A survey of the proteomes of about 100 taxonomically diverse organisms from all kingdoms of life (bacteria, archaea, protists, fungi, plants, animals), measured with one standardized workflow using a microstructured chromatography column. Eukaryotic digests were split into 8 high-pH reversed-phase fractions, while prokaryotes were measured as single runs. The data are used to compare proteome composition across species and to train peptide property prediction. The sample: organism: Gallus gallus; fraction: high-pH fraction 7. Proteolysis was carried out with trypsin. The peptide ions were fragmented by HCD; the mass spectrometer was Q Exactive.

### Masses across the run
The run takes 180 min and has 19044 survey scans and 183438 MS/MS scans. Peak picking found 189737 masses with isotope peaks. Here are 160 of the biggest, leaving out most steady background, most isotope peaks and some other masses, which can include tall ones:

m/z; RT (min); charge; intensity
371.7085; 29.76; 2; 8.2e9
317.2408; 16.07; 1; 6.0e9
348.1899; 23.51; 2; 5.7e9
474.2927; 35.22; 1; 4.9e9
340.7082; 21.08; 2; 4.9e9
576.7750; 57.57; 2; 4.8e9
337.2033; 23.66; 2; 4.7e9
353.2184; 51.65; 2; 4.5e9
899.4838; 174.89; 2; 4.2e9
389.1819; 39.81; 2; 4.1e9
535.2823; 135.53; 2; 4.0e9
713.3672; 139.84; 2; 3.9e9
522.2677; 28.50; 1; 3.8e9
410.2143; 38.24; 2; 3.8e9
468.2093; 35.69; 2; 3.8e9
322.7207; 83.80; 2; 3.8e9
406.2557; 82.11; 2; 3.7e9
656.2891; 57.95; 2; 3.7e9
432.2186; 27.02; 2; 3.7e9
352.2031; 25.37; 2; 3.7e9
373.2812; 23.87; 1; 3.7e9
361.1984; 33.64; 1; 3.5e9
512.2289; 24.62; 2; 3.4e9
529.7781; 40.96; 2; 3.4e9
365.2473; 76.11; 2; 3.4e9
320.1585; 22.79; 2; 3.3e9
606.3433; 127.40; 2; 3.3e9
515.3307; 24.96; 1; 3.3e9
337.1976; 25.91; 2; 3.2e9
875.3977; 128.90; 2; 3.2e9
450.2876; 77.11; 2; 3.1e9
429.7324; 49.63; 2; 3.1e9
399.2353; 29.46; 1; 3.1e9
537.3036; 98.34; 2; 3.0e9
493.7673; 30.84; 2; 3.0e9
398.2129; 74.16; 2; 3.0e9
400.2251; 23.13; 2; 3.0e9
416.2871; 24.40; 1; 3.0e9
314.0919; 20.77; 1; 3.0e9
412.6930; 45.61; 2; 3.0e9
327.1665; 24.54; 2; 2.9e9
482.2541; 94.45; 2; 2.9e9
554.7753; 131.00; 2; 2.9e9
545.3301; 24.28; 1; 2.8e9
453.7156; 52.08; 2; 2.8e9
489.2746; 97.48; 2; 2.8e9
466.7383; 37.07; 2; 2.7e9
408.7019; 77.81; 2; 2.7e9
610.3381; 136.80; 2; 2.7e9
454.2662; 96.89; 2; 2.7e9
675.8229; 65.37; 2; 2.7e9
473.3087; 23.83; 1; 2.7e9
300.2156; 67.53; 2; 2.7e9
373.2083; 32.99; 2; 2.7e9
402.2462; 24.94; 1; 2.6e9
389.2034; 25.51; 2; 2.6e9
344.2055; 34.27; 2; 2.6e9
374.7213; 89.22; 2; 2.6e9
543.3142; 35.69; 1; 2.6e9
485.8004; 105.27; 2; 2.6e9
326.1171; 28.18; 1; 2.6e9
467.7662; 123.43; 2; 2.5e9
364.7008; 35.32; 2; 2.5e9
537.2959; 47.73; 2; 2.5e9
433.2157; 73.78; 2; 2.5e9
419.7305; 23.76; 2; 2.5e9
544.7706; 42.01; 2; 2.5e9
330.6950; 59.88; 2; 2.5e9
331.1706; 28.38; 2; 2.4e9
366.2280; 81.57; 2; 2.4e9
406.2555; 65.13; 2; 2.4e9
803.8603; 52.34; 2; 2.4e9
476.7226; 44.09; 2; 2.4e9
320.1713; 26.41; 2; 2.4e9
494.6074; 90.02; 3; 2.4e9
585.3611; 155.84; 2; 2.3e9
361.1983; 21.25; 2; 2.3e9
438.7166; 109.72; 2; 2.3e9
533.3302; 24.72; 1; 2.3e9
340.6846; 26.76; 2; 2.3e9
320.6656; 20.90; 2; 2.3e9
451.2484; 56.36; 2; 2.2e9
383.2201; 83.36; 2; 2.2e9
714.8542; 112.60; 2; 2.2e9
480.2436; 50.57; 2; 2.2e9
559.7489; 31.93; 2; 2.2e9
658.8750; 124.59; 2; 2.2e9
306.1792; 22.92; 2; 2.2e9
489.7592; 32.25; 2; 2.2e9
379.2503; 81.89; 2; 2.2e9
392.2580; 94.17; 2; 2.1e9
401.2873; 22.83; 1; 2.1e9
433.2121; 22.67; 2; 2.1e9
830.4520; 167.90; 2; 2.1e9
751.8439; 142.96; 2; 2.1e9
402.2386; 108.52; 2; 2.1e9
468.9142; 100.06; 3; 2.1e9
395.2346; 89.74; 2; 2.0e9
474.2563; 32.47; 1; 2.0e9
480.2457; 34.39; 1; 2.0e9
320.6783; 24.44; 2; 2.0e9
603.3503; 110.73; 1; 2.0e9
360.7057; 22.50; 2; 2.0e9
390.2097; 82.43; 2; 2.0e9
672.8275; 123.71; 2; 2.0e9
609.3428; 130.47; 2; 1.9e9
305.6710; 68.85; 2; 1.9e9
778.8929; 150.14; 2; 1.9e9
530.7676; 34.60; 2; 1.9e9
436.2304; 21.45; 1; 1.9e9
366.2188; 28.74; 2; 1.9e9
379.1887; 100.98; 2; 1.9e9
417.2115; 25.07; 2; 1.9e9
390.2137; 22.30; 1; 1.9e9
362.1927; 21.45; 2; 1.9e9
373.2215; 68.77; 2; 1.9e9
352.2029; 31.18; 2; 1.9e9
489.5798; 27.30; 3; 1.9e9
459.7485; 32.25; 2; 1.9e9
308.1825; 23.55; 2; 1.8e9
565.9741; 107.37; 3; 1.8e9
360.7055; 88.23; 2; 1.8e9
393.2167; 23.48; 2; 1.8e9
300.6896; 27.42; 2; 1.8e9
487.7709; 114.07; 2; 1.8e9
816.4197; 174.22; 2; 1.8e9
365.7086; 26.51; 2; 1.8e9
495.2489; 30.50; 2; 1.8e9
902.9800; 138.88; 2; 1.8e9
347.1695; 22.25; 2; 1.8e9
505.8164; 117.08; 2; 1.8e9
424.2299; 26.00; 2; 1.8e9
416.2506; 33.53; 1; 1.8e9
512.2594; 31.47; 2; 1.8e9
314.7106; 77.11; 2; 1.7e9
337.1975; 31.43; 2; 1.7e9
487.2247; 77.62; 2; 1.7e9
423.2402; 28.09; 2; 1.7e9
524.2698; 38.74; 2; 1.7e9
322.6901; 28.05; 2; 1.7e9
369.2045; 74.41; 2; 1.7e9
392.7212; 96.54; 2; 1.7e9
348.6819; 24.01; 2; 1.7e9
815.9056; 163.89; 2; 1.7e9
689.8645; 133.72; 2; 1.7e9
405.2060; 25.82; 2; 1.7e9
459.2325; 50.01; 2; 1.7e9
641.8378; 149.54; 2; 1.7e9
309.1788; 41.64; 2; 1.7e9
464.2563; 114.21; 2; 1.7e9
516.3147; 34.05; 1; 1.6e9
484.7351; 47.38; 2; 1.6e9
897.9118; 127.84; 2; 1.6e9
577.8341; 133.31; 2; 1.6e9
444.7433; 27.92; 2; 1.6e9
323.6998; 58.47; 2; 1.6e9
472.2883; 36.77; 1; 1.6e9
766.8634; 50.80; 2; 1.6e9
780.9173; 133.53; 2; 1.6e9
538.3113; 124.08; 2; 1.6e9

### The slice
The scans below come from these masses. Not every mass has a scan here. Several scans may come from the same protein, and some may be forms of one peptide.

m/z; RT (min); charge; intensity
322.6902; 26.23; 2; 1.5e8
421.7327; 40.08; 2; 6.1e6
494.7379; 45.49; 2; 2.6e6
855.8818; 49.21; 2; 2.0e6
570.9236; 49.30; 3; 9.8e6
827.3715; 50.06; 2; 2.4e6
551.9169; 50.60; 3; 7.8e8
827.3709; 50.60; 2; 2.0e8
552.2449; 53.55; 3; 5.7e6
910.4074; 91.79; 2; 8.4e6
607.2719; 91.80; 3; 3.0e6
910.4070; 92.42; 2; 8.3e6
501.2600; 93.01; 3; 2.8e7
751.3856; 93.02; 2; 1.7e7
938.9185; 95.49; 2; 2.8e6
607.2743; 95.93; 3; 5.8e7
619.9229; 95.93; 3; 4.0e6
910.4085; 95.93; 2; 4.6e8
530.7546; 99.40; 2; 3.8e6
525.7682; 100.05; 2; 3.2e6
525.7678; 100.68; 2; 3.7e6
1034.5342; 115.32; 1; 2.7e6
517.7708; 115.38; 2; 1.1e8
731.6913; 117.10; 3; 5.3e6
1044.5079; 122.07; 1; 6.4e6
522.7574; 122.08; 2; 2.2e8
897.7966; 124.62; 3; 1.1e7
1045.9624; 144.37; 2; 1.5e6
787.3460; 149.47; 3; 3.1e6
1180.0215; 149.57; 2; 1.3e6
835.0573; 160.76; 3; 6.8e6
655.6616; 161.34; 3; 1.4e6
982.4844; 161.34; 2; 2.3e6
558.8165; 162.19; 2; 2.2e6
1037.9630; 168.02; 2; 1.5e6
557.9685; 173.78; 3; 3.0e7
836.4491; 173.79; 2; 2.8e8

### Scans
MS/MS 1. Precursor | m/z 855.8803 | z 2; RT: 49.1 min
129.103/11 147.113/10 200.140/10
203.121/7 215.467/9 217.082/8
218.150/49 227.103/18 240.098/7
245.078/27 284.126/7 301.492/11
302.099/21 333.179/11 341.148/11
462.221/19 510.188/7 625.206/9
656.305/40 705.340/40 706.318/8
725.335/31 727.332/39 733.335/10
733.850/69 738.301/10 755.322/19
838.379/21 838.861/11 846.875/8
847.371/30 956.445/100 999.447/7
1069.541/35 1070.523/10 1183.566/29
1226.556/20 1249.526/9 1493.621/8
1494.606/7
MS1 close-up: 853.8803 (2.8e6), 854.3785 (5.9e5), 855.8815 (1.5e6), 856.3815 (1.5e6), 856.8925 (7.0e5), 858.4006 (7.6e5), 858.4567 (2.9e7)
Assigned peaks: y1 at 147.113 | y2 at 218.150 | y3 at 333.179 | y4 at 462.221 | y5 at 656.305 | y6 at 727.332 | y8 at 956.445 | y9 at 1069.541 | y10 at 1183.566 | y12++ at 705.340 | y13++ at 733.850 | b2 at 245.078 | b3 at 302.099 | b7 at 755.322 | b13 at 1493.621 | y1-H2O at 129.103 | y2-H2O at 200.140 | y7-NH3 at 838.379 | y13-NH3++ at 725.335 | b5-H2O at 510.188 | b6-NH3 at 625.206 | b7-NH3 at 738.301 | a2 at 217.082 | prec-H2O++ at 846.875 | prec-NH3++ at 847.371 | internal-PE at 227.103 | internal-EGP at 284.126 | internal-PEN at 341.148
Candidates, best first:
* DEGPENLTQAH[+57.0215]EDAK (high)
From: Annexin (Q6B344)

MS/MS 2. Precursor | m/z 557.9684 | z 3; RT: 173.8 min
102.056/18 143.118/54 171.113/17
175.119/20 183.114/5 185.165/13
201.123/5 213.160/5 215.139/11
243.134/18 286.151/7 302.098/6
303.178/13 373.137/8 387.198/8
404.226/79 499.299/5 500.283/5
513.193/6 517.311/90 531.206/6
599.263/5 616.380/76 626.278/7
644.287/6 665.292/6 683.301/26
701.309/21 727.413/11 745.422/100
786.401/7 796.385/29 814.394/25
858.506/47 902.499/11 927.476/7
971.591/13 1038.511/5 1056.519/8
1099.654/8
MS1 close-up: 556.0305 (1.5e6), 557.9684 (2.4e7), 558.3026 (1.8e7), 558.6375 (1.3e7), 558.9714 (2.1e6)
Assigned peaks: y1 at 175.119 | y2 at 303.178 | y3 at 404.226 | y4 at 517.311 | y5 at 616.380 | y6 at 745.422 | y7 at 858.506 | y8 at 971.591 | y10 at 1099.654 | b2 at 171.113 | b8 at 701.309 | b9 at 814.394 | b10 at 927.476 | b11 at 1056.519 | y2-NH3 at 286.151 | y3-NH3 at 387.198 | y4-H2O at 499.299 | y4-NH3 at 500.283 | y6-H2O at 727.413 | b8-H2O at 683.301 | b9-H2O at 796.385 | b11-H2O at 1038.511 | a2 at 143.118 | a9 at 786.401 | internal-VL-CO at 185.165 | internal-VL at 213.160 | internal-LT at 215.139 | internal-IE at 243.134 | internal-DEG at 302.098 | internal-DEGA at 373.137 | Imm-E at 102.056
Candidates, best first:
* GLGTDEGAIIEVLTQR (very high)
From: Annexin (Q6B344)

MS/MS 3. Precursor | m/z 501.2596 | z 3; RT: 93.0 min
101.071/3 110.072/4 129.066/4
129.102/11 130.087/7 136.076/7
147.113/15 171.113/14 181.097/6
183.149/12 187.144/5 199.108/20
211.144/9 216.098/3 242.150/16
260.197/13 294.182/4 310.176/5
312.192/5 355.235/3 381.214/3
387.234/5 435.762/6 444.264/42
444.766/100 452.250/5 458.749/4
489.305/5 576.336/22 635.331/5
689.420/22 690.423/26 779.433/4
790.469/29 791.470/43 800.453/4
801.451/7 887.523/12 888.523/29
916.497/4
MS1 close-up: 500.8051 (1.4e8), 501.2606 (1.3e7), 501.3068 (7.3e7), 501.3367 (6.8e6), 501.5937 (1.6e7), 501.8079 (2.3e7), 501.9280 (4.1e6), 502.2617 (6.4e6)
Assigned peaks: y1 at 147.113 | y2 at 310.176 | y3 at 381.214 | y4 at 452.250 | y7 at 779.433 | y8 at 916.497 | y8++ at 458.749 | b2 at 216.098 | y1-H2O at 129.102 | y1-NH3 at 130.087 | y11-NH3++ at 635.331 | Imm-Q at 101.071 | Imm-H at 110.072 | Imm-Y at 136.076
Candidates, best first:
* TNQEIHDLVAAYK (high)
From: Annexin (Q6B344)

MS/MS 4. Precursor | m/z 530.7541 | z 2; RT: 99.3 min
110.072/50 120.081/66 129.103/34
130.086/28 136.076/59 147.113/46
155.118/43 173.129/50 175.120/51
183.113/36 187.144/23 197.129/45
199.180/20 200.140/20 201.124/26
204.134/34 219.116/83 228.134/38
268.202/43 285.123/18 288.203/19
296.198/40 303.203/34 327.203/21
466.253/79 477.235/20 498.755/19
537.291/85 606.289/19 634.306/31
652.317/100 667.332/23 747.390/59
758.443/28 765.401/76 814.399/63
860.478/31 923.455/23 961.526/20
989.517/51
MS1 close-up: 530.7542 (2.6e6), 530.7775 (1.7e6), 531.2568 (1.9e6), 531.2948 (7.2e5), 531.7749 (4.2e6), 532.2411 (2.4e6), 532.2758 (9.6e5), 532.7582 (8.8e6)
Assigned peaks: y1 at 147.113 | y5 at 667.332 | y6 at 814.399 | y1-H2O at 129.103 | y1-NH3 at 130.086 | b2-CH4SO at 183.113 | a2 at 219.116 | prec-CH4SO++ at 498.755 | Imm-F at 120.081 | Imm-Y at 136.076
Candidates, best first:
* M[+15.9949]VFDEYLK (high)
From: Annexin (Q6B344)

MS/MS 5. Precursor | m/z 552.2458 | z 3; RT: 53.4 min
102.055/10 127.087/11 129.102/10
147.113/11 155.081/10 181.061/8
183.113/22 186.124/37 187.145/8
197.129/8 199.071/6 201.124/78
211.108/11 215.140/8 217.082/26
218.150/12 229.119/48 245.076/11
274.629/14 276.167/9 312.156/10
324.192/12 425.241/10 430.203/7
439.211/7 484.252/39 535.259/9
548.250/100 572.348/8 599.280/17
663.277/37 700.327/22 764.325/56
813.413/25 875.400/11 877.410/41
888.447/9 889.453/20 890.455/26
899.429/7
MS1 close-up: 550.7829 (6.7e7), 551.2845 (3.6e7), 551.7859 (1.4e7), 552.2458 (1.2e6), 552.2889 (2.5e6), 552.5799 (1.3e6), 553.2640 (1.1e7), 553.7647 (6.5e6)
Relative to scan 1, the neutral mass is about 56.03 Da lighter. The peaks in common include that scan's b2, y1 and y2.
Assigned peaks: y1 at 147.113 | y2 at 218.150 | y5 at 599.280 | y8 at 899.429 | b2 at 245.076 | y1-H2O at 129.102 | y2-NH3 at 201.124 | a2 at 217.082 | Imm-E at 102.055
Candidates, best first:
* DEGPEN[+0.9840]LTQAHEDAK (low)
From: Annexin (Q6B344), if the peptide is right

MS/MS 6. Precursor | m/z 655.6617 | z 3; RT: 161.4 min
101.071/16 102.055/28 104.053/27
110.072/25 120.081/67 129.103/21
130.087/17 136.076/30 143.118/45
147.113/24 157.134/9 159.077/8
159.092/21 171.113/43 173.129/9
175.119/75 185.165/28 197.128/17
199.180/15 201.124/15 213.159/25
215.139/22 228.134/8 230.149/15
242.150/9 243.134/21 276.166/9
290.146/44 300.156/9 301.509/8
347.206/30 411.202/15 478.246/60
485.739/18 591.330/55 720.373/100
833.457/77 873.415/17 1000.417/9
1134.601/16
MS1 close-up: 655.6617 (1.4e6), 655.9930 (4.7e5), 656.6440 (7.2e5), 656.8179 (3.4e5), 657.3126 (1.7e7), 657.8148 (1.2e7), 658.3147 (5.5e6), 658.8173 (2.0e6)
Assigned peaks: y1 at 175.119 | y2 at 276.166 | y3 at 347.206 | y4 at 478.246 | y5 at 591.330 | y6 at 720.373 | y7 at 833.457 | b2 at 171.113 | b3 at 300.156 | b11-H2O at 1000.417 | a2 at 143.118 | internal-GT at 159.077 | internal-TL-H2O at 197.128 | internal-TL at 215.139 | internal-IE at 243.134 | Imm-E at 102.055 | Imm-M at 104.053
Candidates, best first:
* AVEGAGTDESTLIEIMATR selected as M+1 (very high)
From: Annexin (Q6B344)

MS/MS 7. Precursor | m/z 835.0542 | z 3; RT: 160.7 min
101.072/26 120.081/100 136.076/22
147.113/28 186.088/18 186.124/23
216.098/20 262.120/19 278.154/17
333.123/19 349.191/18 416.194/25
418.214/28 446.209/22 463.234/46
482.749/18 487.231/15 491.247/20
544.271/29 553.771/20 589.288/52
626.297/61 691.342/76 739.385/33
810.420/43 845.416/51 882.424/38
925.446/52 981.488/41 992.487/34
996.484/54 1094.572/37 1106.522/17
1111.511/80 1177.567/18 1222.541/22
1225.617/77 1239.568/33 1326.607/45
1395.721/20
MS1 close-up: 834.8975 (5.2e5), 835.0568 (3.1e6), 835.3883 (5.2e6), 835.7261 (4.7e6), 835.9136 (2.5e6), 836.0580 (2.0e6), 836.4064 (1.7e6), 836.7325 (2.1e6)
Assigned peaks: y1 at 147.113 | y2 at 278.154 | y3 at 349.191 | y4 at 463.234 | y5 at 626.297 | y6 at 739.385 | y7 at 810.420 | y8 at 925.446 | y9 at 996.484 | y10 at 1111.511 | y11 at 1239.568 | y12 at 1326.607 | b5 at 544.271 | b6 at 691.342 | b8 at 845.416 | b9 at 992.487 | b10 at 1106.522 | b10++ at 553.771 | b11 at 1177.567 | b11++ at 589.288 | y4-NH3 at 446.209 | y11-NH3 at 1222.541 | internal-NA at 186.088 | internal-SQ at 216.098 | internal-FN at 262.120 | internal-PGFN at 416.194 | internal-PGFNA at 487.231 | Imm-Q at 101.072 | Imm-F at 120.081 | Imm-Y at 136.076
Candidates, best first:
* GSVK[+57.0215]DFPGFNASQDADALYNAMK (moderate)
From: Annexin (Q6B344), if the peptide is right

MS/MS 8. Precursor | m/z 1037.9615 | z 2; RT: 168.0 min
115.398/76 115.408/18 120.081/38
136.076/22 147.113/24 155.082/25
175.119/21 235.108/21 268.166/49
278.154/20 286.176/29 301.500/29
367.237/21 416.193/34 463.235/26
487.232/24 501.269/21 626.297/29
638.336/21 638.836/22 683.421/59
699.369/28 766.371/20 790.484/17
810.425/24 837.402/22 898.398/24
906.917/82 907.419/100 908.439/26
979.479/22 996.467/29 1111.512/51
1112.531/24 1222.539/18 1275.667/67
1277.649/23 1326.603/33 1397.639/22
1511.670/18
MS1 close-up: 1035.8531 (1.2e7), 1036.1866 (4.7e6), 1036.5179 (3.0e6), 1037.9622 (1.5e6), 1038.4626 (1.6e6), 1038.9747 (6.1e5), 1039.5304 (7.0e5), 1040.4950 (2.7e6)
Assigned peaks: y1 at 147.113 | y2 at 278.154 | y4 at 463.235 | y5 at 626.297 | y7 at 810.425 | y10 at 1111.512 | y12 at 1326.603 | y13 at 1397.639 | y14 at 1511.670 | y17++ at 906.917 | y11-NH3 at 1222.539 | y17-NH3++ at 898.398 | a2 at 235.108 | internal-PG at 155.082 | internal-PGFN at 416.193 | internal-PGFNA at 487.232 | Imm-F at 120.081 | Imm-Y at 136.076 | y17++ isotope at 907.419
Candidates, best first:
* DFPGFNASQDADALYNAMK (very high)
From: Annexin (Q6B344)

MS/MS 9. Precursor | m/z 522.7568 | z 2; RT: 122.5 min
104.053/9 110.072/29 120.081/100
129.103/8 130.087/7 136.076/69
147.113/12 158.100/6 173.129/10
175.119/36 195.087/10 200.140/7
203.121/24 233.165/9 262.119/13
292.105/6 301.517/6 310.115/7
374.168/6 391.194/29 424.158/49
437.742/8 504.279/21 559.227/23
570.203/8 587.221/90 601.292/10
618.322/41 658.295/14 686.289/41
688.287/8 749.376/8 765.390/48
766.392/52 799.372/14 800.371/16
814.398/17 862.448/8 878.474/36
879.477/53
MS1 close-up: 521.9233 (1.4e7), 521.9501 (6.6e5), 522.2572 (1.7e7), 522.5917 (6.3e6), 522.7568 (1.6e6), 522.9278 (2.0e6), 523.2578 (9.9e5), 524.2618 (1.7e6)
Assigned peaks: y1 at 147.113 | y6 at 814.398 | y1-H2O at 129.103 | y1-NH3 at 130.087 | a2 at 203.121 | Imm-M at 104.053 | Imm-F at 120.081 | Imm-Y at 136.076
Candidates, best first:
* MVFDEYLK (high)
From: Annexin (Q6B344)
Probably mixed in: HGDNYVLFNLSER (3+), giving y1 at 175.119 | b2 at 195.087 | b3 at 310.115 | y3 at 391.194 | b4 at 424.158 | y4 at 504.279 | b5 at 587.221 | y5 at 618.322 | b6 at 686.289 | y6 at 765.390 | b7 at 799.372 | y7 at 878.474

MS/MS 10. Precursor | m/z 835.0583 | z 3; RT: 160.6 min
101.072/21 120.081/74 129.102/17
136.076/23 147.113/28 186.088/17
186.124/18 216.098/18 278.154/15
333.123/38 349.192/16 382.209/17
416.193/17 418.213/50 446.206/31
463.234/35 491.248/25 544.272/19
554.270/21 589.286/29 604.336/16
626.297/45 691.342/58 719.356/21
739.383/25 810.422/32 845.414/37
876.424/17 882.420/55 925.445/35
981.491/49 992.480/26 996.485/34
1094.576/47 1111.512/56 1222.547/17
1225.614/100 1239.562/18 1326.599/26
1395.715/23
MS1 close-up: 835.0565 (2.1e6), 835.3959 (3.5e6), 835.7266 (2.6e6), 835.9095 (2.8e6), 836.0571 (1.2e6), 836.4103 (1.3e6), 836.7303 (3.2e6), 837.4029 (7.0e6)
Assigned peaks: y1 at 147.113 | y2 at 278.154 | y3 at 349.192 | y4 at 463.234 | y5 at 626.297 | y6 at 739.383 | y7 at 810.422 | y8 at 925.445 | y9 at 996.485 | y10 at 1111.512 | y11 at 1239.562 | y12 at 1326.599 | b5 at 544.272 | b6 at 691.342 | b8 at 845.414 | b9 at 992.480 | b11++ at 589.286 | y1-H2O at 129.102 | y4-NH3 at 446.206 | y11-NH3 at 1222.547 | internal-NA at 186.088 | internal-SQ at 216.098 | internal-PGFN at 416.193 | Imm-Q at 101.072 | Imm-F at 120.081 | Imm-Y at 136.076
Candidates, best first:
* GSVK[+57.0215]DFPGFNASQDADALYNAMK (low)
* [+57.0215]-GSVKDFPGFNASQDADALYNAMK (very low)
From: Annexin (Q6B344), if the peptide is right

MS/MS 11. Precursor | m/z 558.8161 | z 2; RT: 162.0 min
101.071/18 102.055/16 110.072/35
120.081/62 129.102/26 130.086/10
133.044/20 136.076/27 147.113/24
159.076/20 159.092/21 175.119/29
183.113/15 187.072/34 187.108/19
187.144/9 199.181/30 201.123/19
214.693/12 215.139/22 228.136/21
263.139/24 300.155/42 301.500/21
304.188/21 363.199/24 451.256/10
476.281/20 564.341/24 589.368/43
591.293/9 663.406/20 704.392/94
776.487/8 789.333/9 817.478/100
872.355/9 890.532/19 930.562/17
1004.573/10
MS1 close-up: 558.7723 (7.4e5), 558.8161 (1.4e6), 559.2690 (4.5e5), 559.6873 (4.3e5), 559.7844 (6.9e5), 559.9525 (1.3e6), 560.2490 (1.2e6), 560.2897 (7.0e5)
Assigned peaks: y1 at 175.119 | y3 at 363.199 | y4 at 476.281 | y5 at 589.368 | y6 at 704.392 | y7 at 817.478 | y8 at 930.562 | b2 at 187.072 | b3 at 300.155 | a2 at 159.076 | internal-IT-CO at 187.144 | internal-IT at 215.139
Candidates, best first:
* DAILDLITSR (very high)
From: Annexin (Q6B344)

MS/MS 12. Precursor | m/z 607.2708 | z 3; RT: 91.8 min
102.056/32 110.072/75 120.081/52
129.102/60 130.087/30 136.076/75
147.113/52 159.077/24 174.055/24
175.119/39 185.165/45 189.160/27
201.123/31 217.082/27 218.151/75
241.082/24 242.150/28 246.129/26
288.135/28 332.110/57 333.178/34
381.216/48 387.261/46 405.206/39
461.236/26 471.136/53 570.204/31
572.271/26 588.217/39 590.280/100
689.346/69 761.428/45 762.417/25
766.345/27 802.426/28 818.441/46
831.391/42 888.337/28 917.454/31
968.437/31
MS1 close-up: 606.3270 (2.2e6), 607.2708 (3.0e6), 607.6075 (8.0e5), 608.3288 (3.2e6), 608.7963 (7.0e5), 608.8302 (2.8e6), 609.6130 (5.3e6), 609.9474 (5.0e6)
Assigned peaks: y1 at 147.113 | y2 at 218.151 | y3 at 333.178 | y4 at 461.236 | y5 at 590.280 | y6 at 689.346 | y7 at 802.426 | y8 at 917.454 | b5 at 588.217 | y1-H2O at 129.102 | y1-NH3 at 130.087 | y2-NH3 at 201.123 | y5-H2O at 572.271 | b2-H2O at 241.082 | b4-H2O at 471.136 | b5-H2O at 570.204 | a1 at 102.056 | internal-SE at 217.082 | internal-SED at 332.110
Candidates, best first:
* EEDDVVSEDLVEQDAK (high)
From: Annexin (Q6B344)

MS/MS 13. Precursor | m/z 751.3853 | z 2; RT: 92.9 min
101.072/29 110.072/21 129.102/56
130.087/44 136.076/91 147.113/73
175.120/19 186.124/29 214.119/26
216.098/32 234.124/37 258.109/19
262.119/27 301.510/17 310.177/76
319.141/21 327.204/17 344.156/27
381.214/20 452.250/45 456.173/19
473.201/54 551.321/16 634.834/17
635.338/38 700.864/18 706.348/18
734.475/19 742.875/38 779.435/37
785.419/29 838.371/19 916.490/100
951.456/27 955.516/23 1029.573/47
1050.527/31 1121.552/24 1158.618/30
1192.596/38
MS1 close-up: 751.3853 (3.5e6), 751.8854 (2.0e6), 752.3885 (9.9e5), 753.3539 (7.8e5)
Same neutral mass as scan 3, at another charge and at about the same time. Recurring here: that scan's b2, y1, y2, y3, y4, y7 and y8.
Assigned peaks: y1 at 147.113 | y2 at 310.177 | y3 at 381.214 | y4 at 452.250 | y5 at 551.321 | y7 at 779.435 | y8 at 916.490 | y9 at 1029.573 | y10 at 1158.618 | y12++ at 700.864 | b2 at 216.098 | b3 at 344.156 | b4 at 473.201 | b7 at 838.371 | b8 at 951.456 | b9 at 1050.527 | b10 at 1121.552 | b11 at 1192.596 | y1-H2O at 129.102 | y1-NH3 at 130.087 | y11-H2O++ at 634.834 | b4-NH3 at 456.173 | prec-NH3++ at 742.875 | internal-QE at 258.109 | Imm-Q at 101.072 | Imm-H at 110.072 | Imm-Y at 136.076
Candidates, best first:
* TNQEIHDLVAAYK (very high)
From: Annexin (Q6B344)

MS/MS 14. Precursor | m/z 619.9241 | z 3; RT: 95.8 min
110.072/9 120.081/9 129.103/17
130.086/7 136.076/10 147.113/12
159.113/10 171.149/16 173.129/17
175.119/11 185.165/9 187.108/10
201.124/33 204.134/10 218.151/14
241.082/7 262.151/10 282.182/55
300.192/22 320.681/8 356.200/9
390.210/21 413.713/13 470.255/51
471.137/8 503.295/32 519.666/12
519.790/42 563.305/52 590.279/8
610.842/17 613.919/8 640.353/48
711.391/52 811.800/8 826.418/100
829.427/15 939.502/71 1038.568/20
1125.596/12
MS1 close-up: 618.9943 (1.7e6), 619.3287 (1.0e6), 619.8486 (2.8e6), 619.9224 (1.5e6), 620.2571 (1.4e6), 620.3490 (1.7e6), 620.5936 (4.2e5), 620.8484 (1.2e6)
Assigned peaks: y1 at 147.113 | y2 at 218.151 | y5 at 590.279 | y1-H2O at 129.103 | y1-NH3 at 130.086 | y2-NH3 at 201.124 | b2-H2O at 241.082 | b4-H2O at 471.137 | prec-H2O+++ at 613.919
Candidates, best first:
* EEDDVVSEDLVEQDAK and a calcium ion in place of two protons (+37.947 Da), position not fixed by the fragments (low)
From: Annexin (Q6B344), if the peptide is right

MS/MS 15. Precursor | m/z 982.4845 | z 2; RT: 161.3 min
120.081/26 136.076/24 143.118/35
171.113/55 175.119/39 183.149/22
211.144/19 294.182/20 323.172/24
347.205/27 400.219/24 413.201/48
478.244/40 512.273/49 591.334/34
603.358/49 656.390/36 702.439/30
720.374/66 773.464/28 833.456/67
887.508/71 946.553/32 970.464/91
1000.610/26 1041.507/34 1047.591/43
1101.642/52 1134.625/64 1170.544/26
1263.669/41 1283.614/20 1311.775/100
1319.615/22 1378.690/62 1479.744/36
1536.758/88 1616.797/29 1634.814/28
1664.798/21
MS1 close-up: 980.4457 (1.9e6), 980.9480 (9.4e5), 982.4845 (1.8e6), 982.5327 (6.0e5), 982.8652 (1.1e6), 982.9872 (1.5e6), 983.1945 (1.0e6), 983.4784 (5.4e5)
Assigned peaks: y1 at 175.119 | y3 at 347.205 | y4 at 478.244 | y5 at 591.334 | y6 at 720.374 | y7 at 833.456 | y8 at 946.553 | y9 at 1047.591 | y10 at 1134.625 | y11 at 1263.669 | y12 at 1378.690 | y13 at 1479.744 | y14 at 1536.758 | y16 at 1664.798 | b2 at 171.113 | a2 at 143.118
Candidates, best first:
* AVEGAGTDESTLIEIMATR (very high)
From: Annexin (Q6B344)

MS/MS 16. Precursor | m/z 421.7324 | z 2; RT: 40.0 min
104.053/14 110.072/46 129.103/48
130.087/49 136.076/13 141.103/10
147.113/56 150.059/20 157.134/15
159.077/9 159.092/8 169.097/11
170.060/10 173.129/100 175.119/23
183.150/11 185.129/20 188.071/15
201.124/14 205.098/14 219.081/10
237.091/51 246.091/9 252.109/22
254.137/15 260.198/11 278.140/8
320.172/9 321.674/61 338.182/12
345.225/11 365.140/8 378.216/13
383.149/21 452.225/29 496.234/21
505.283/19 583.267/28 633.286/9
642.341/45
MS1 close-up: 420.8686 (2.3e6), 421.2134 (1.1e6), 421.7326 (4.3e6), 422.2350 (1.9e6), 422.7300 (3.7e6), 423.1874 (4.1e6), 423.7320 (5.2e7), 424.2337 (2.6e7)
Assigned peaks: y1 at 147.113 | y2 at 260.198 | y4 at 505.283 | y5 at 642.341 | y5++ at 321.674 | y6++ at 378.216 | b2 at 201.124 | b3 at 338.182 | b4 at 452.225 | b5 at 583.267 | y1-H2O at 129.103 | y1-NH3 at 130.087 | b3-H2O at 320.172 | a2 at 173.129 | internal-NM at 246.091 | internal-HN at 252.109 | internal-HNM at 383.149 | internal-LHNM at 496.234 | Imm-M at 104.053 | Imm-H at 110.072
Candidates, best first:
* SLHNMIK (very high)
From: Annexin (Q6B344)

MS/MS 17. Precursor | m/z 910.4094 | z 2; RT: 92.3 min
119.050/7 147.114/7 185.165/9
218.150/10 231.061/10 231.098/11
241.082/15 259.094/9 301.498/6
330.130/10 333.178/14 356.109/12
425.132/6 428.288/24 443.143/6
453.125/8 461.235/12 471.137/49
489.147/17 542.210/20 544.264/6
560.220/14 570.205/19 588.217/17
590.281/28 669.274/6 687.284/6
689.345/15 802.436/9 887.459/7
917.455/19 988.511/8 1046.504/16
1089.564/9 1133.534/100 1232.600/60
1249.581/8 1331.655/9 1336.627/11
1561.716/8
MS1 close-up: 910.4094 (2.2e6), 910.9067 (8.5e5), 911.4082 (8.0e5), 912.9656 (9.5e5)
Same neutral mass as scan 12, in a different charge state and at about the same time. The peaks in common include that scan's y1, y2, y3, y4, y5, y6, y7 and y8.
Assigned peaks: y1 at 147.114 | y2 at 218.150 | y3 at 333.178 | y4 at 461.235 | y5 at 590.281 | y6 at 689.345 | y7 at 802.436 | y8 at 917.455 | y9 at 1046.504 | y10 at 1133.534 | y11 at 1232.600 | y12 at 1331.655 | y14 at 1561.716 | b2 at 259.094 | b4 at 489.147 | b5 at 588.217 | b6 at 687.284 | b2-H2O at 241.082 | b3-H2O at 356.109 | b4-H2O at 471.137 | b5-H2O at 570.205 | b6-H2O at 669.274 | a2 at 231.098 | a5 at 560.220 | internal-DD at 231.061 | internal-DDV at 330.130
Candidates, best first:
* EEDDVVSEDLVEQDAK (very high)
From: Annexin (Q6B344)

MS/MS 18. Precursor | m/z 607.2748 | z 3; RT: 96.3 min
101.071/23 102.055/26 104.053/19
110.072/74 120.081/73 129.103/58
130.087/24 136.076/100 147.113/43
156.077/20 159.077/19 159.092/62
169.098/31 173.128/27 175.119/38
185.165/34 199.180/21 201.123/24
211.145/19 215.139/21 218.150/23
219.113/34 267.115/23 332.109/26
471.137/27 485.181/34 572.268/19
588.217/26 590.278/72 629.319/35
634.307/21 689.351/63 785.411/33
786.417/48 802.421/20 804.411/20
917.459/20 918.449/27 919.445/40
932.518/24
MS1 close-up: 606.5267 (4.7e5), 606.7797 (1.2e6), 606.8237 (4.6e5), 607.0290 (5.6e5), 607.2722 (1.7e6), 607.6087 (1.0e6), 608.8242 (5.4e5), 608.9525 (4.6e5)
The same neutral mass as scan 17, at another charge, but 4 min later. Recurring here: that scan's b5, y1, y2, y5, y6, y7 and y8.
Assigned peaks: y1 at 147.113 | y2 at 218.150 | y5 at 590.278 | y6 at 689.351 | y7 at 802.421 | y8 at 917.459 | b5 at 588.217 | y1-H2O at 129.103 | y1-NH3 at 130.087 | y2-NH3 at 201.123 | y5-H2O at 572.268 | y7-NH3 at 785.411 | b4-H2O at 471.137 | a1 at 102.055 | internal-SED at 332.109 | Imm-Q at 101.071
Candidates, best first:
* EEDDVVSEDLVEQDAK (high)
From: Annexin (Q6B344)

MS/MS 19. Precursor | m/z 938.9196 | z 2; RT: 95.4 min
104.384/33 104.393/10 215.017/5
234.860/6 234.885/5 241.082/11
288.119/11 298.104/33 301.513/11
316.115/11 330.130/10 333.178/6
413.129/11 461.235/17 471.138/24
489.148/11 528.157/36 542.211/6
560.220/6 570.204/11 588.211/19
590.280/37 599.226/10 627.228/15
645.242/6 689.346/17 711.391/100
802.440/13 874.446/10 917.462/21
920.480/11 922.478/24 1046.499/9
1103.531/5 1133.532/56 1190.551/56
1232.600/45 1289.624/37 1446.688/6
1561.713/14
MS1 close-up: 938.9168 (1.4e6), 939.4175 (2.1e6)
Assigned peaks: y3 at 333.178 | y4 at 461.235 | y5 at 590.280 | y6 at 689.346 | y7 at 802.440 | y8 at 917.462 | y9 at 1046.499 | y10 at 1133.532 | y11 at 1232.600 | y13 at 1446.688 | y14 at 1561.713 | b2 at 316.115 | b5 at 645.242 | b2-H2O at 298.104 | b3-H2O at 413.129 | b4-H2O at 528.157 | b5-H2O at 627.228 | a2 at 288.119 | internal-DDV at 330.130
Candidates, best first:
* EE[+57.0215]DDVVSEDLVEQDAK (low)
* E[+57.0215]EDDVVSEDLVEQDAK (very low)
From: Annexin (Q6B344), if the peptide is right

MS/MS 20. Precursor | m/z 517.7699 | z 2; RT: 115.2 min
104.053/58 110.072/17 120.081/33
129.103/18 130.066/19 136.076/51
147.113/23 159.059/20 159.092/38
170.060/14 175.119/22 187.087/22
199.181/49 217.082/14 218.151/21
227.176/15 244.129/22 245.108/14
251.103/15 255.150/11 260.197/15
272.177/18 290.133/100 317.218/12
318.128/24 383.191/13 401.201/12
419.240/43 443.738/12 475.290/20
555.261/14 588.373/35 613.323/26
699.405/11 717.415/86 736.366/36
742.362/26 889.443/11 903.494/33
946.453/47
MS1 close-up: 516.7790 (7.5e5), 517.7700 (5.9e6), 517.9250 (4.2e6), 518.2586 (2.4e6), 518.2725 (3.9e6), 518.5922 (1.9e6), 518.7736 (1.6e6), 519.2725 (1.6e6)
Assigned peaks: y1 at 147.113 | y2 at 218.151 | y3 at 317.218 | y5 at 475.290 | y6 at 588.373 | y7 at 717.415 | y8 at 903.494 | b2 at 318.128 | y1-H2O at 129.103 | y7-H2O at 699.405 | y8-NH3++ at 443.738 | a2 at 290.133 | internal-ELSA at 401.201 | Imm-M at 104.053 | Imm-W at 159.092
Candidates, best first:
* MWELSAVAK (very high)
From: Annexin (Q6B344)
Probably mixed in: ILTDYGFEGHPFR (3+), giving y1 at 175.119 | b2 at 227.176 | y3 at 419.240 | y5 at 613.323 | y6 at 742.362 | y8 at 946.453

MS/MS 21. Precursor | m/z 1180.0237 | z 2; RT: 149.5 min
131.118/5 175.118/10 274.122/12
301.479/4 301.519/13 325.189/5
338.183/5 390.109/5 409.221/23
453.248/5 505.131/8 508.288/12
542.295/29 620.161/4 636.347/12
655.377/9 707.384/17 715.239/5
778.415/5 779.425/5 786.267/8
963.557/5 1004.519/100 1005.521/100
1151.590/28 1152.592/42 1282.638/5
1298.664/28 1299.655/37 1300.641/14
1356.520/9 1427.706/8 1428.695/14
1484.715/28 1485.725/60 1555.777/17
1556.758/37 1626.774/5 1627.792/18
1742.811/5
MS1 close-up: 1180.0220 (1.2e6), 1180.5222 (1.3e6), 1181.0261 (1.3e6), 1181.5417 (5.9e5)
Assigned peaks: y1 at 175.118 | y2 at 338.183 | y3 at 409.221 | y4 at 508.288 | y5 at 636.347 | y6 at 707.384 | y7 at 778.415 | y9 at 1004.519 | y10 at 1151.590 | y11 at 1298.664 | y12 at 1427.706 | y13 at 1484.715 | y14 at 1555.777 | y15 at 1626.774 | b2 at 274.122 | b7-H2O at 715.239 | b8-H2O at 786.267 | internal-C[+57.0215]GGD at 390.109 | y9 isotope at 1005.521
Candidates, best first:
* LC[+57.0215]GGDDDAAGEFFPEAAQVAYR (very high)
From: Annexin (Q6B344)

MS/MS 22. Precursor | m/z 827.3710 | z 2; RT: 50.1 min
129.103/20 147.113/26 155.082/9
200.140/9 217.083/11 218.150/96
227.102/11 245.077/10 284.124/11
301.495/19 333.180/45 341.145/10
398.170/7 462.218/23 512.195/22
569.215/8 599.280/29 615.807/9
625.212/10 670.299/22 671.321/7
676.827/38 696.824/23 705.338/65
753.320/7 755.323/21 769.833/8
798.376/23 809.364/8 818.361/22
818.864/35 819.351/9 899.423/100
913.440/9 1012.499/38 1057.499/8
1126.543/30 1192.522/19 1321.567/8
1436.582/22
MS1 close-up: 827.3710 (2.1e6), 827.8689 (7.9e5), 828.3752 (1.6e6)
Compared with scan 1, this peptide measures about 57.02 Da lighter. Shared peaks include that scan's b2, b7, y1, y2, y3 and y4. Moved by the same mass, divided by the ion's charge: scan 1's b13 to 1436.582, y5 to 599.280, y8 to 899.423, y10 to 1126.543, y12++ to 676.827.
Assigned peaks: y1 at 147.113 | y2 at 218.150 | y3 at 333.180 | y4 at 462.218 | y5 at 599.280 | y7 at 798.376 | y8 at 899.423 | y9 at 1012.499 | y10 at 1126.543 | y12++ at 676.827 | y13++ at 705.338 | b2 at 245.077 | b7 at 755.323 | b11 at 1192.522 | b12 at 1321.567 | b13 at 1436.582 | y1-H2O at 129.103 | y2-H2O at 200.140 | y13-NH3++ at 696.824 | b6-NH3 at 625.212 | a2 at 217.083 | prec-H2O++ at 818.361 | prec-NH3++ at 818.864 | internal-GP at 155.082 | internal-PE at 227.102 | internal-EGP at 284.124 | internal-PEN at 341.145 | internal-GPEN at 398.170
Candidates, best first:
* DEGPENLTQAHEDAK (very high)
From: Annexin (Q6B344)

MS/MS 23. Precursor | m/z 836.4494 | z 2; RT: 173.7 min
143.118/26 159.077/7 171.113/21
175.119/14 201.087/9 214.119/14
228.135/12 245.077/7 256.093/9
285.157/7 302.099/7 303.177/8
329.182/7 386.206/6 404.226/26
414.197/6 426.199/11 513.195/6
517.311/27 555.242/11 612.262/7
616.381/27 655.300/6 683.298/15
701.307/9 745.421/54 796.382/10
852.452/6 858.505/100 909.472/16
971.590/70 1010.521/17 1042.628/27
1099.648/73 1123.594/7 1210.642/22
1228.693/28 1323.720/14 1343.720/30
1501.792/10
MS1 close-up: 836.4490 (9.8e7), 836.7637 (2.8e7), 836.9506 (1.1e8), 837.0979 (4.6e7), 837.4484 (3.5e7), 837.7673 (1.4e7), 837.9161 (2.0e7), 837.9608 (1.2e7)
Same neutral mass as scan 2, at another charge and at about the same time. Recurring here: scan 2's y2, y3, y4, y5, y6, y7, y8 and y10.
Assigned peaks: y1 at 175.119 | y2 at 303.177 | y3 at 404.226 | y4 at 517.311 | y5 at 616.381 | y6 at 745.421 | y7 at 858.505 | y8 at 971.590 | y9 at 1042.628 | y10 at 1099.648 | y11 at 1228.693 | y12 at 1343.720 | y14 at 1501.792 | b2 at 171.113 | b3 at 228.135 | b4 at 329.182 | b8 at 701.307 | b5-H2O at 426.199 | b6-H2O at 555.242 | b7-H2O at 612.262 | b8-H2O at 683.298 | b9-H2O at 796.382 | b10-H2O at 909.472 | a2 at 143.118 | internal-GT at 159.077 | internal-DE at 245.077 | internal-DEG at 302.099
Candidates, best first:
* GLGTDEGAIIEVLTQR (very high)
From: Annexin (Q6B344)

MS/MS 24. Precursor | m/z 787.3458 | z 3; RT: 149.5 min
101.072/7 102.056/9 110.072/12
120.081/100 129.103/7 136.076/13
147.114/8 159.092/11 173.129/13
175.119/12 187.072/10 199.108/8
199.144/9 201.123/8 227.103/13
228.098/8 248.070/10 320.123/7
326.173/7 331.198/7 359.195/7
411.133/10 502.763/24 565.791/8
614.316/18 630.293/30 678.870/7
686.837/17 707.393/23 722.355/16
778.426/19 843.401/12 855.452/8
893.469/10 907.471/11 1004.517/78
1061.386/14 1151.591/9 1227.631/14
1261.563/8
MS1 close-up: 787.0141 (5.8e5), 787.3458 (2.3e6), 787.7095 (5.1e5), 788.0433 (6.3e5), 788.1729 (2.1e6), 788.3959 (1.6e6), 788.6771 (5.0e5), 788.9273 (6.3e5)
Assigned peaks: y1 at 175.119 | y6 at 707.393 | y7 at 778.426 | y8 at 907.471 | y9 at 1004.517 | y9++ at 502.763 | y10 at 1151.591 | b11 at 1061.386 | internal-DA at 187.072 | internal-PE-CO at 199.108 | internal-PE at 227.103 | Imm-Q at 101.072 | Imm-E at 102.056 | Imm-F at 120.081 | Imm-Y at 136.076
Candidates, best first:
* LC[+57.0215]GGDDDAAGEFFPEAAQVAYR selected as M+1 (high)
From: Annexin (Q6B344)

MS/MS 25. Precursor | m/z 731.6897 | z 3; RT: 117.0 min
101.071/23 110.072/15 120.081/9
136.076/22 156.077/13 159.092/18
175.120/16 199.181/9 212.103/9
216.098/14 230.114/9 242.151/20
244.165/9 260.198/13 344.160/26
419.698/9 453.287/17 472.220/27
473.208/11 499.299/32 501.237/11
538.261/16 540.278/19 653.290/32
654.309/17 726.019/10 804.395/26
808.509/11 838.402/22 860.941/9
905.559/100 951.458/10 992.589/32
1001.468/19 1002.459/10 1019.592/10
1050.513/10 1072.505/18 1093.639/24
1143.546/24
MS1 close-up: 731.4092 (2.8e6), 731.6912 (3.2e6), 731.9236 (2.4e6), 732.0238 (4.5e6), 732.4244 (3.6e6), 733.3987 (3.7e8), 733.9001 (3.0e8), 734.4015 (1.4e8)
Relative to scan 3, this peptide measures about 691.29 Da heavier. Recurring here: scan 3's b2. Shifted by that mass, divided by the ion's charge: that scan's y1 to 838.402 (y6 here), y2 to 1001.468 (y7 here), y3 to 1072.505 (y8 here), y4 to 1143.546 (y9 here), y8++ to 804.395 (y13++ here).
Assigned peaks: y1 at 175.120 | y4 at 538.261 | y5 at 653.290 | y6 at 838.402 | y7 at 1001.468 | y7++ at 501.237 | y8 at 1072.505 | y9 at 1143.546 | y13++ at 804.395 | y14++ at 860.941 | b2 at 216.098 | b3 at 344.160 | b4 at 473.208 | b8 at 951.458 | b9 at 1050.513 | prec-NH3+++ at 726.019 | internal-VAA at 242.151 | Imm-Q at 101.071 | Imm-H at 110.072 | Imm-Y at 136.076
Candidates, best first:
* TNQEIHDLVAAYK[+57.0215]DAYER (high)
From: Annexin (Q6B344)

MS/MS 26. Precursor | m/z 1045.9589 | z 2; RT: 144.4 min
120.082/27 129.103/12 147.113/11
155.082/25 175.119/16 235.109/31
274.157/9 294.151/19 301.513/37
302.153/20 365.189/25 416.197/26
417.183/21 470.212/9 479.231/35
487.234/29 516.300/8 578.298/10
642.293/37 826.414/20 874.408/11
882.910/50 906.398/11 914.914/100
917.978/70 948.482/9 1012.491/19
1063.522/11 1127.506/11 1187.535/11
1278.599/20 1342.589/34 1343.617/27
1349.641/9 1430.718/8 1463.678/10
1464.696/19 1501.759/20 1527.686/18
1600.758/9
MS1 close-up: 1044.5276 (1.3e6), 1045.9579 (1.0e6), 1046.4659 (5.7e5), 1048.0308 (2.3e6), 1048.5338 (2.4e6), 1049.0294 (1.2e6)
Relative to scan 8, this peptide measures about 15.99 Da heavier. Shared peaks include that scan's y1. Shifted by that mass: scan 8's y2 to 294.151, y4 to 479.231, y5 to 642.293, y7 to 826.414, y10 to 1127.506.
Assigned peaks: y1 at 147.113 | y2 at 294.151 | y3 at 365.189 | y4 at 479.231 | y5 at 642.293 | y7 at 826.414 | y9 at 1012.491 | y10 at 1127.506 | y12 at 1342.589 | y14 at 1527.686 | y17++ at 914.914 | b4 at 417.183 | y1-H2O at 129.103 | y5-CH4SO at 578.298 | y9-CH4SO at 948.482 | y12-CH4SO at 1278.599 | y13-CH4SO at 1349.641 | y14-CH4SO at 1463.678 | y17-NH3++ at 906.398 | a2 at 235.109 | internal-PG at 155.082 | internal-FPG at 302.153 | internal-PGFN at 416.197 | internal-PGFNA at 487.234 | Imm-F at 120.082
Candidates, best first:
* DFPGFNASQDADALYNAM[+15.9949]K (very high)
From: Annexin (Q6B344)

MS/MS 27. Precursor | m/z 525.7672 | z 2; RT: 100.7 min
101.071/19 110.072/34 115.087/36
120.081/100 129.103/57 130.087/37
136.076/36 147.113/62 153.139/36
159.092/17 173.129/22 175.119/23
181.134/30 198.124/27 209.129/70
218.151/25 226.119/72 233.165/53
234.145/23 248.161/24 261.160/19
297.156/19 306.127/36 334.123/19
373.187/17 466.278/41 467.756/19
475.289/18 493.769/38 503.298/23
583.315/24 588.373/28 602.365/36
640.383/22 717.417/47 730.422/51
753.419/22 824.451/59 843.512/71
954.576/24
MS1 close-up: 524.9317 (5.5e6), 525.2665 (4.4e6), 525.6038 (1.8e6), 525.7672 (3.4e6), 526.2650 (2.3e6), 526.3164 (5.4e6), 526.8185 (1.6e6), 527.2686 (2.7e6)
Compared with scan 20, the neutral mass is about 15.99 Da heavier. The peaks in common include that scan's y1, y2, y5, y6 and y7. Moved by the same mass: that scan's b2 to 334.123.
Assigned peaks: y1 at 147.113 | y2 at 218.151 | y5 at 475.289 | y6 at 588.373 | y7 at 717.417 | b2 at 334.123 | y1-H2O at 129.103 | y1-NH3 at 130.087 | a2 at 306.127 | prec-CH4SO++ at 493.769 | Imm-W at 159.092
Candidates, best first:
* M[+15.9949]WELSAVAK (very high)
From: Annexin (Q6B344)

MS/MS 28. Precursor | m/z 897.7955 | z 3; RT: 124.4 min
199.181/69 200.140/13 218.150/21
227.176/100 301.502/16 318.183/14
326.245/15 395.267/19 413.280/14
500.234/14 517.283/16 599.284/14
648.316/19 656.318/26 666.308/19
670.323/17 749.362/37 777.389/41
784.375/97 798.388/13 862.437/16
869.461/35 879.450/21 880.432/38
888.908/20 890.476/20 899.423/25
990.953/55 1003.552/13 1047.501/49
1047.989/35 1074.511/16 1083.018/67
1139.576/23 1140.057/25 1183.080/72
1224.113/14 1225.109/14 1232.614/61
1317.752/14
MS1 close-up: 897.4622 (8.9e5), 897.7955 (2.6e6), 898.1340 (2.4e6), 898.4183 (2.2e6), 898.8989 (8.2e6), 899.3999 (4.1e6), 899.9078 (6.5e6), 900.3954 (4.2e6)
Assigned peaks: y2 at 218.150 | y5 at 599.284 | y6 at 670.323 | y7 at 798.388 | y8 at 899.423 | y18++ at 990.953 | y19++ at 1047.501 | y20++ at 1083.018 | y21++ at 1139.576 | y22++ at 1183.080 | y23++ at 1232.614 | b2 at 227.176 | b3 at 326.245 | b4 at 413.280 | y2-H2O at 200.140 | y20-NH3++ at 1074.511 | y23-NH3++ at 1224.113 | b4-H2O at 395.267 | a2 at 199.181
Candidates, best first:
* LLVSLALGNRDEGPENLTQAHEDAK selected as M+1 (low)
* ILVSLALGNRDEGPENLTQAHEDAK selected as M+1 (low)
From: Annexin (Q6B344)

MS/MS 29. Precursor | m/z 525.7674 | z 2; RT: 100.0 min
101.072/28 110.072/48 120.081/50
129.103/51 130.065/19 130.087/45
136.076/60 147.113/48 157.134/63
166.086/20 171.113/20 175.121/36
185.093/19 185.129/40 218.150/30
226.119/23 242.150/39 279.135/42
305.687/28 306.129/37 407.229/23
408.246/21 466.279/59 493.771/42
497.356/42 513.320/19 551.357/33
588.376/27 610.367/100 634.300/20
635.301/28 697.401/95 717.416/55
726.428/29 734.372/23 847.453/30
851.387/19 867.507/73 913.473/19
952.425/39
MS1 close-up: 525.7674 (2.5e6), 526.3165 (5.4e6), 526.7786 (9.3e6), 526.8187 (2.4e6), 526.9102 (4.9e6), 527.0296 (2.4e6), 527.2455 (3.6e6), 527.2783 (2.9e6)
The same precursor as scan 27. The peaks in common include scan 27's y1, y2, y6 and y7.
Assigned peaks: y1 at 147.113 | y2 at 218.150 | y6 at 588.376 | y7 at 717.416 | y1-H2O at 129.103 | y1-NH3 at 130.087 | a2 at 306.129 | prec-CH4SO++ at 493.771
Candidates, best first:
* M[+15.9949]WELSAVAK (very high)
From: Annexin (Q6B344)

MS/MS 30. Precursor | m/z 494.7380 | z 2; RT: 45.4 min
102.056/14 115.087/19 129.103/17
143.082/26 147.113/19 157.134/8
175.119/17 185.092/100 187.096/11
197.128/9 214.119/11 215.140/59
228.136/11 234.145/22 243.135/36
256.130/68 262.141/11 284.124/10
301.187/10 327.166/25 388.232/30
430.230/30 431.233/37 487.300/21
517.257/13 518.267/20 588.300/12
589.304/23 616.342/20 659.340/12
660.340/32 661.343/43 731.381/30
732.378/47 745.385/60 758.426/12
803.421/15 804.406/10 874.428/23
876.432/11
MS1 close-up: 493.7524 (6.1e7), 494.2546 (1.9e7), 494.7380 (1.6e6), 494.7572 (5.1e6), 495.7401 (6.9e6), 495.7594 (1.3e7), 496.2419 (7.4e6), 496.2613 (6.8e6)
Assigned peaks: y1 at 175.119 | y7 at 758.426
Candidates, best first:
* DDGDAQVLR (low)
From: Annexin (Q6B344), if the peptide is right

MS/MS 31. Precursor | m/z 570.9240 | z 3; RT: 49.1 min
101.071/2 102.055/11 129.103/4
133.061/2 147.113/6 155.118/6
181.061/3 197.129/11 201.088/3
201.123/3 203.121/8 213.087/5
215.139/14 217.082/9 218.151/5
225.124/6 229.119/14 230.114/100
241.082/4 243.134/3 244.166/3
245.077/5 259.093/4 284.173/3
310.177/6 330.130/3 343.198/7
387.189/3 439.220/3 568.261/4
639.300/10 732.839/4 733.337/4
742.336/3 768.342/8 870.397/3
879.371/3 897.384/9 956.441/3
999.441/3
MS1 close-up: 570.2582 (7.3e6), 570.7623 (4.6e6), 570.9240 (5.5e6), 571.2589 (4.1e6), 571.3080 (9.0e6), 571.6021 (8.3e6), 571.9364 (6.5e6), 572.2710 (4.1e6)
Assigned peaks: y1 at 147.113 | y2 at 218.151 | y8 at 956.441 | b2 at 245.077 | y1-H2O at 129.103 | y2-NH3 at 201.123 | a2 at 217.082 | Imm-Q at 101.071 | Imm-E at 102.055
Candidates, best first:
* DEGPENLTQAH[+57.0215]EDAK (very low)
* DEGPENLTQAHE[+57.0215]DAK (very low)
From: Annexin (Q6B344), if the peptide is right

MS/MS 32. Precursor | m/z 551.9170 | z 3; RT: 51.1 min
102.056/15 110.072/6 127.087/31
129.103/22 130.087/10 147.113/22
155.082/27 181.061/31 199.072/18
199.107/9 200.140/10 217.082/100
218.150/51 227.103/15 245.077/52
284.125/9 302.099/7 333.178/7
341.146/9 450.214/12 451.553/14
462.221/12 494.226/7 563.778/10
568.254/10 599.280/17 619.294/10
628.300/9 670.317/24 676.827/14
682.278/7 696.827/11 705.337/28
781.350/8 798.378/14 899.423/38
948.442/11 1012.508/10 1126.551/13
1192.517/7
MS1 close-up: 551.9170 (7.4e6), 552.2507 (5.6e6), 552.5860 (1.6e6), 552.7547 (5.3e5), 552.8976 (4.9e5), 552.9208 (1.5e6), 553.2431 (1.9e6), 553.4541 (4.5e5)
Same neutral mass as scan 22, at another charge. Recurring here: that scan's y4, y5, y7, y8, y9, y10, y12++ and y13++.
Assigned peaks: y1 at 147.113 | y2 at 218.150 | y3 at 333.178 | y4 at 462.221 | y5 at 599.280 | y6 at 670.317 | y7 at 798.378 | y8 at 899.423 | y8++ at 450.214 | y9 at 1012.508 | y10 at 1126.551 | y10++ at 563.778 | y11++ at 628.300 | y12++ at 676.827 | y12+++ at 451.553 | y13++ at 705.337 | b2 at 245.077 | b3 at 302.099 | b11 at 1192.517 | y1-H2O at 129.103 | y1-NH3 at 130.087 | y2-H2O at 200.140 | y7-NH3 at 781.350 | y11-H2O++ at 619.294 | y13-NH3++ at 696.827 | a2 at 217.082 | internal-GP-CO at 127.087 | internal-GP at 155.082 | internal-PE-CO at 199.107 | internal-PE at 227.103 | internal-EGP at 284.125 | internal-PEN at 341.146 | Imm-E at 102.056 | Imm-H at 110.072
Candidates, best first:
* DEGPENLTQAHEDAK (very high)
From: Annexin (Q6B344)

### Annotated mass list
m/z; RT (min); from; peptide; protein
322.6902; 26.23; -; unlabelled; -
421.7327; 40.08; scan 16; SLHNMIK; Annexin (Q6B344)
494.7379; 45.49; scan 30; DDGDAQVLR (only a guess); Annexin (Q6B344), if the peptide is right
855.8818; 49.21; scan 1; DEGPENLTQAH[+57.0215]EDAK; Annexin (Q6B344)
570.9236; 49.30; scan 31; DEGPENLTQAH[+57.0215]EDAK (only a guess); Annexin (Q6B344), if the peptide is right
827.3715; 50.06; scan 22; DEGPENLTQAHEDAK; Annexin (Q6B344)
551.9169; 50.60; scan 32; DEGPENLTQAHEDAK; Annexin (Q6B344)
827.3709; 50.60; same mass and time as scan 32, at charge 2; DEGPENLTQAHEDAK; Annexin (Q6B344)
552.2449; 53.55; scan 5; DEGPEN[+0.9840]LTQAHEDAK (uncertain); Annexin (Q6B344), if the peptide is right
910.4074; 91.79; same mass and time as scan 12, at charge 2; EEDDVVSEDLVEQDAK; Annexin (Q6B344)
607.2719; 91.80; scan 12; EEDDVVSEDLVEQDAK; Annexin (Q6B344)
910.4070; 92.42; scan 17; EEDDVVSEDLVEQDAK; Annexin (Q6B344)
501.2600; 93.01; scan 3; TNQEIHDLVAAYK; Annexin (Q6B344)
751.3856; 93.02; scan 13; TNQEIHDLVAAYK; Annexin (Q6B344)
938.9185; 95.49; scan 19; EE[+57.0215]DDVVSEDLVEQDAK (only a guess); Annexin (Q6B344), if the peptide is right
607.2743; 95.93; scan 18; EEDDVVSEDLVEQDAK; Annexin (Q6B344)
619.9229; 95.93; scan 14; EEDDVVSEDLVEQDAK plus a calcium ion in place of two protons (+37.947 Da), site not determined (only a guess); Annexin (Q6B344), if the peptide is right
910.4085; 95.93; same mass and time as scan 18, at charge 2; EEDDVVSEDLVEQDAK; Annexin (Q6B344)
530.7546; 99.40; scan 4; M[+15.9949]VFDEYLK; Annexin (Q6B344)
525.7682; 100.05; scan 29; M[+15.9949]WELSAVAK; Annexin (Q6B344)
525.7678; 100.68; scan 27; M[+15.9949]WELSAVAK; Annexin (Q6B344)
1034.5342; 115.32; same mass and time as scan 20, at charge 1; MWELSAVAK; Annexin (Q6B344)
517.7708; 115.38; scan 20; MWELSAVAK; Annexin (Q6B344)
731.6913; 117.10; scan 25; TNQEIHDLVAAYK[+57.0215]DAYER; Annexin (Q6B344)
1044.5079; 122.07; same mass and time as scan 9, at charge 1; MVFDEYLK; Annexin (Q6B344)
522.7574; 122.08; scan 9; MVFDEYLK; Annexin (Q6B344)
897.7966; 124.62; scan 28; LLVSLALGNRDEGPENLTQAHEDAK selected as M+1 (I or L uncertain); Annexin (Q6B344)
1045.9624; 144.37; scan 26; DFPGFNASQDADALYNAM[+15.9949]K; Annexin (Q6B344)
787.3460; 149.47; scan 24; LC[+57.0215]GGDDDAAGEFFPEAAQVAYR selected as M+1; Annexin (Q6B344)
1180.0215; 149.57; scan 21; LC[+57.0215]GGDDDAAGEFFPEAAQVAYR; Annexin (Q6B344)
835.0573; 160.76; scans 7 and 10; GSVK[+57.0215]DFPGFNASQDADALYNAMK (uncertain); Annexin (Q6B344), if the peptide is right
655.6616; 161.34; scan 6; AVEGAGTDESTLIEIMATR selected as M+1; Annexin (Q6B344)
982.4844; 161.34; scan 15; AVEGAGTDESTLIEIMATR; Annexin (Q6B344)
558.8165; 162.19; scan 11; DAILDLITSR; Annexin (Q6B344)
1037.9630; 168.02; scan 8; DFPGFNASQDADALYNAMK; Annexin (Q6B344)
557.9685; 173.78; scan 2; GLGTDEGAIIEVLTQR; Annexin (Q6B344)
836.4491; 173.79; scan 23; GLGTDEGAIIEVLTQR; Annexin (Q6B344)

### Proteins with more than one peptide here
- Scans 1, 2, 3, 4, 6, 8, 9, 11, 12, 13, 15, 16, 17, 18, 20, 21, 22, 23, 24, 25, 26, 27, 28, 29 and 32: 13 peptides of Annexin (Q6B344). These scans cover residues 14-32, 39-48, 121-138, 165-180, 211-218, 298-304, 318-348, 376-391, 445-463 and 498-522 of its 672 residues. Scans 5, 7, 10, 14, 19, 30 and 31 may belong here too.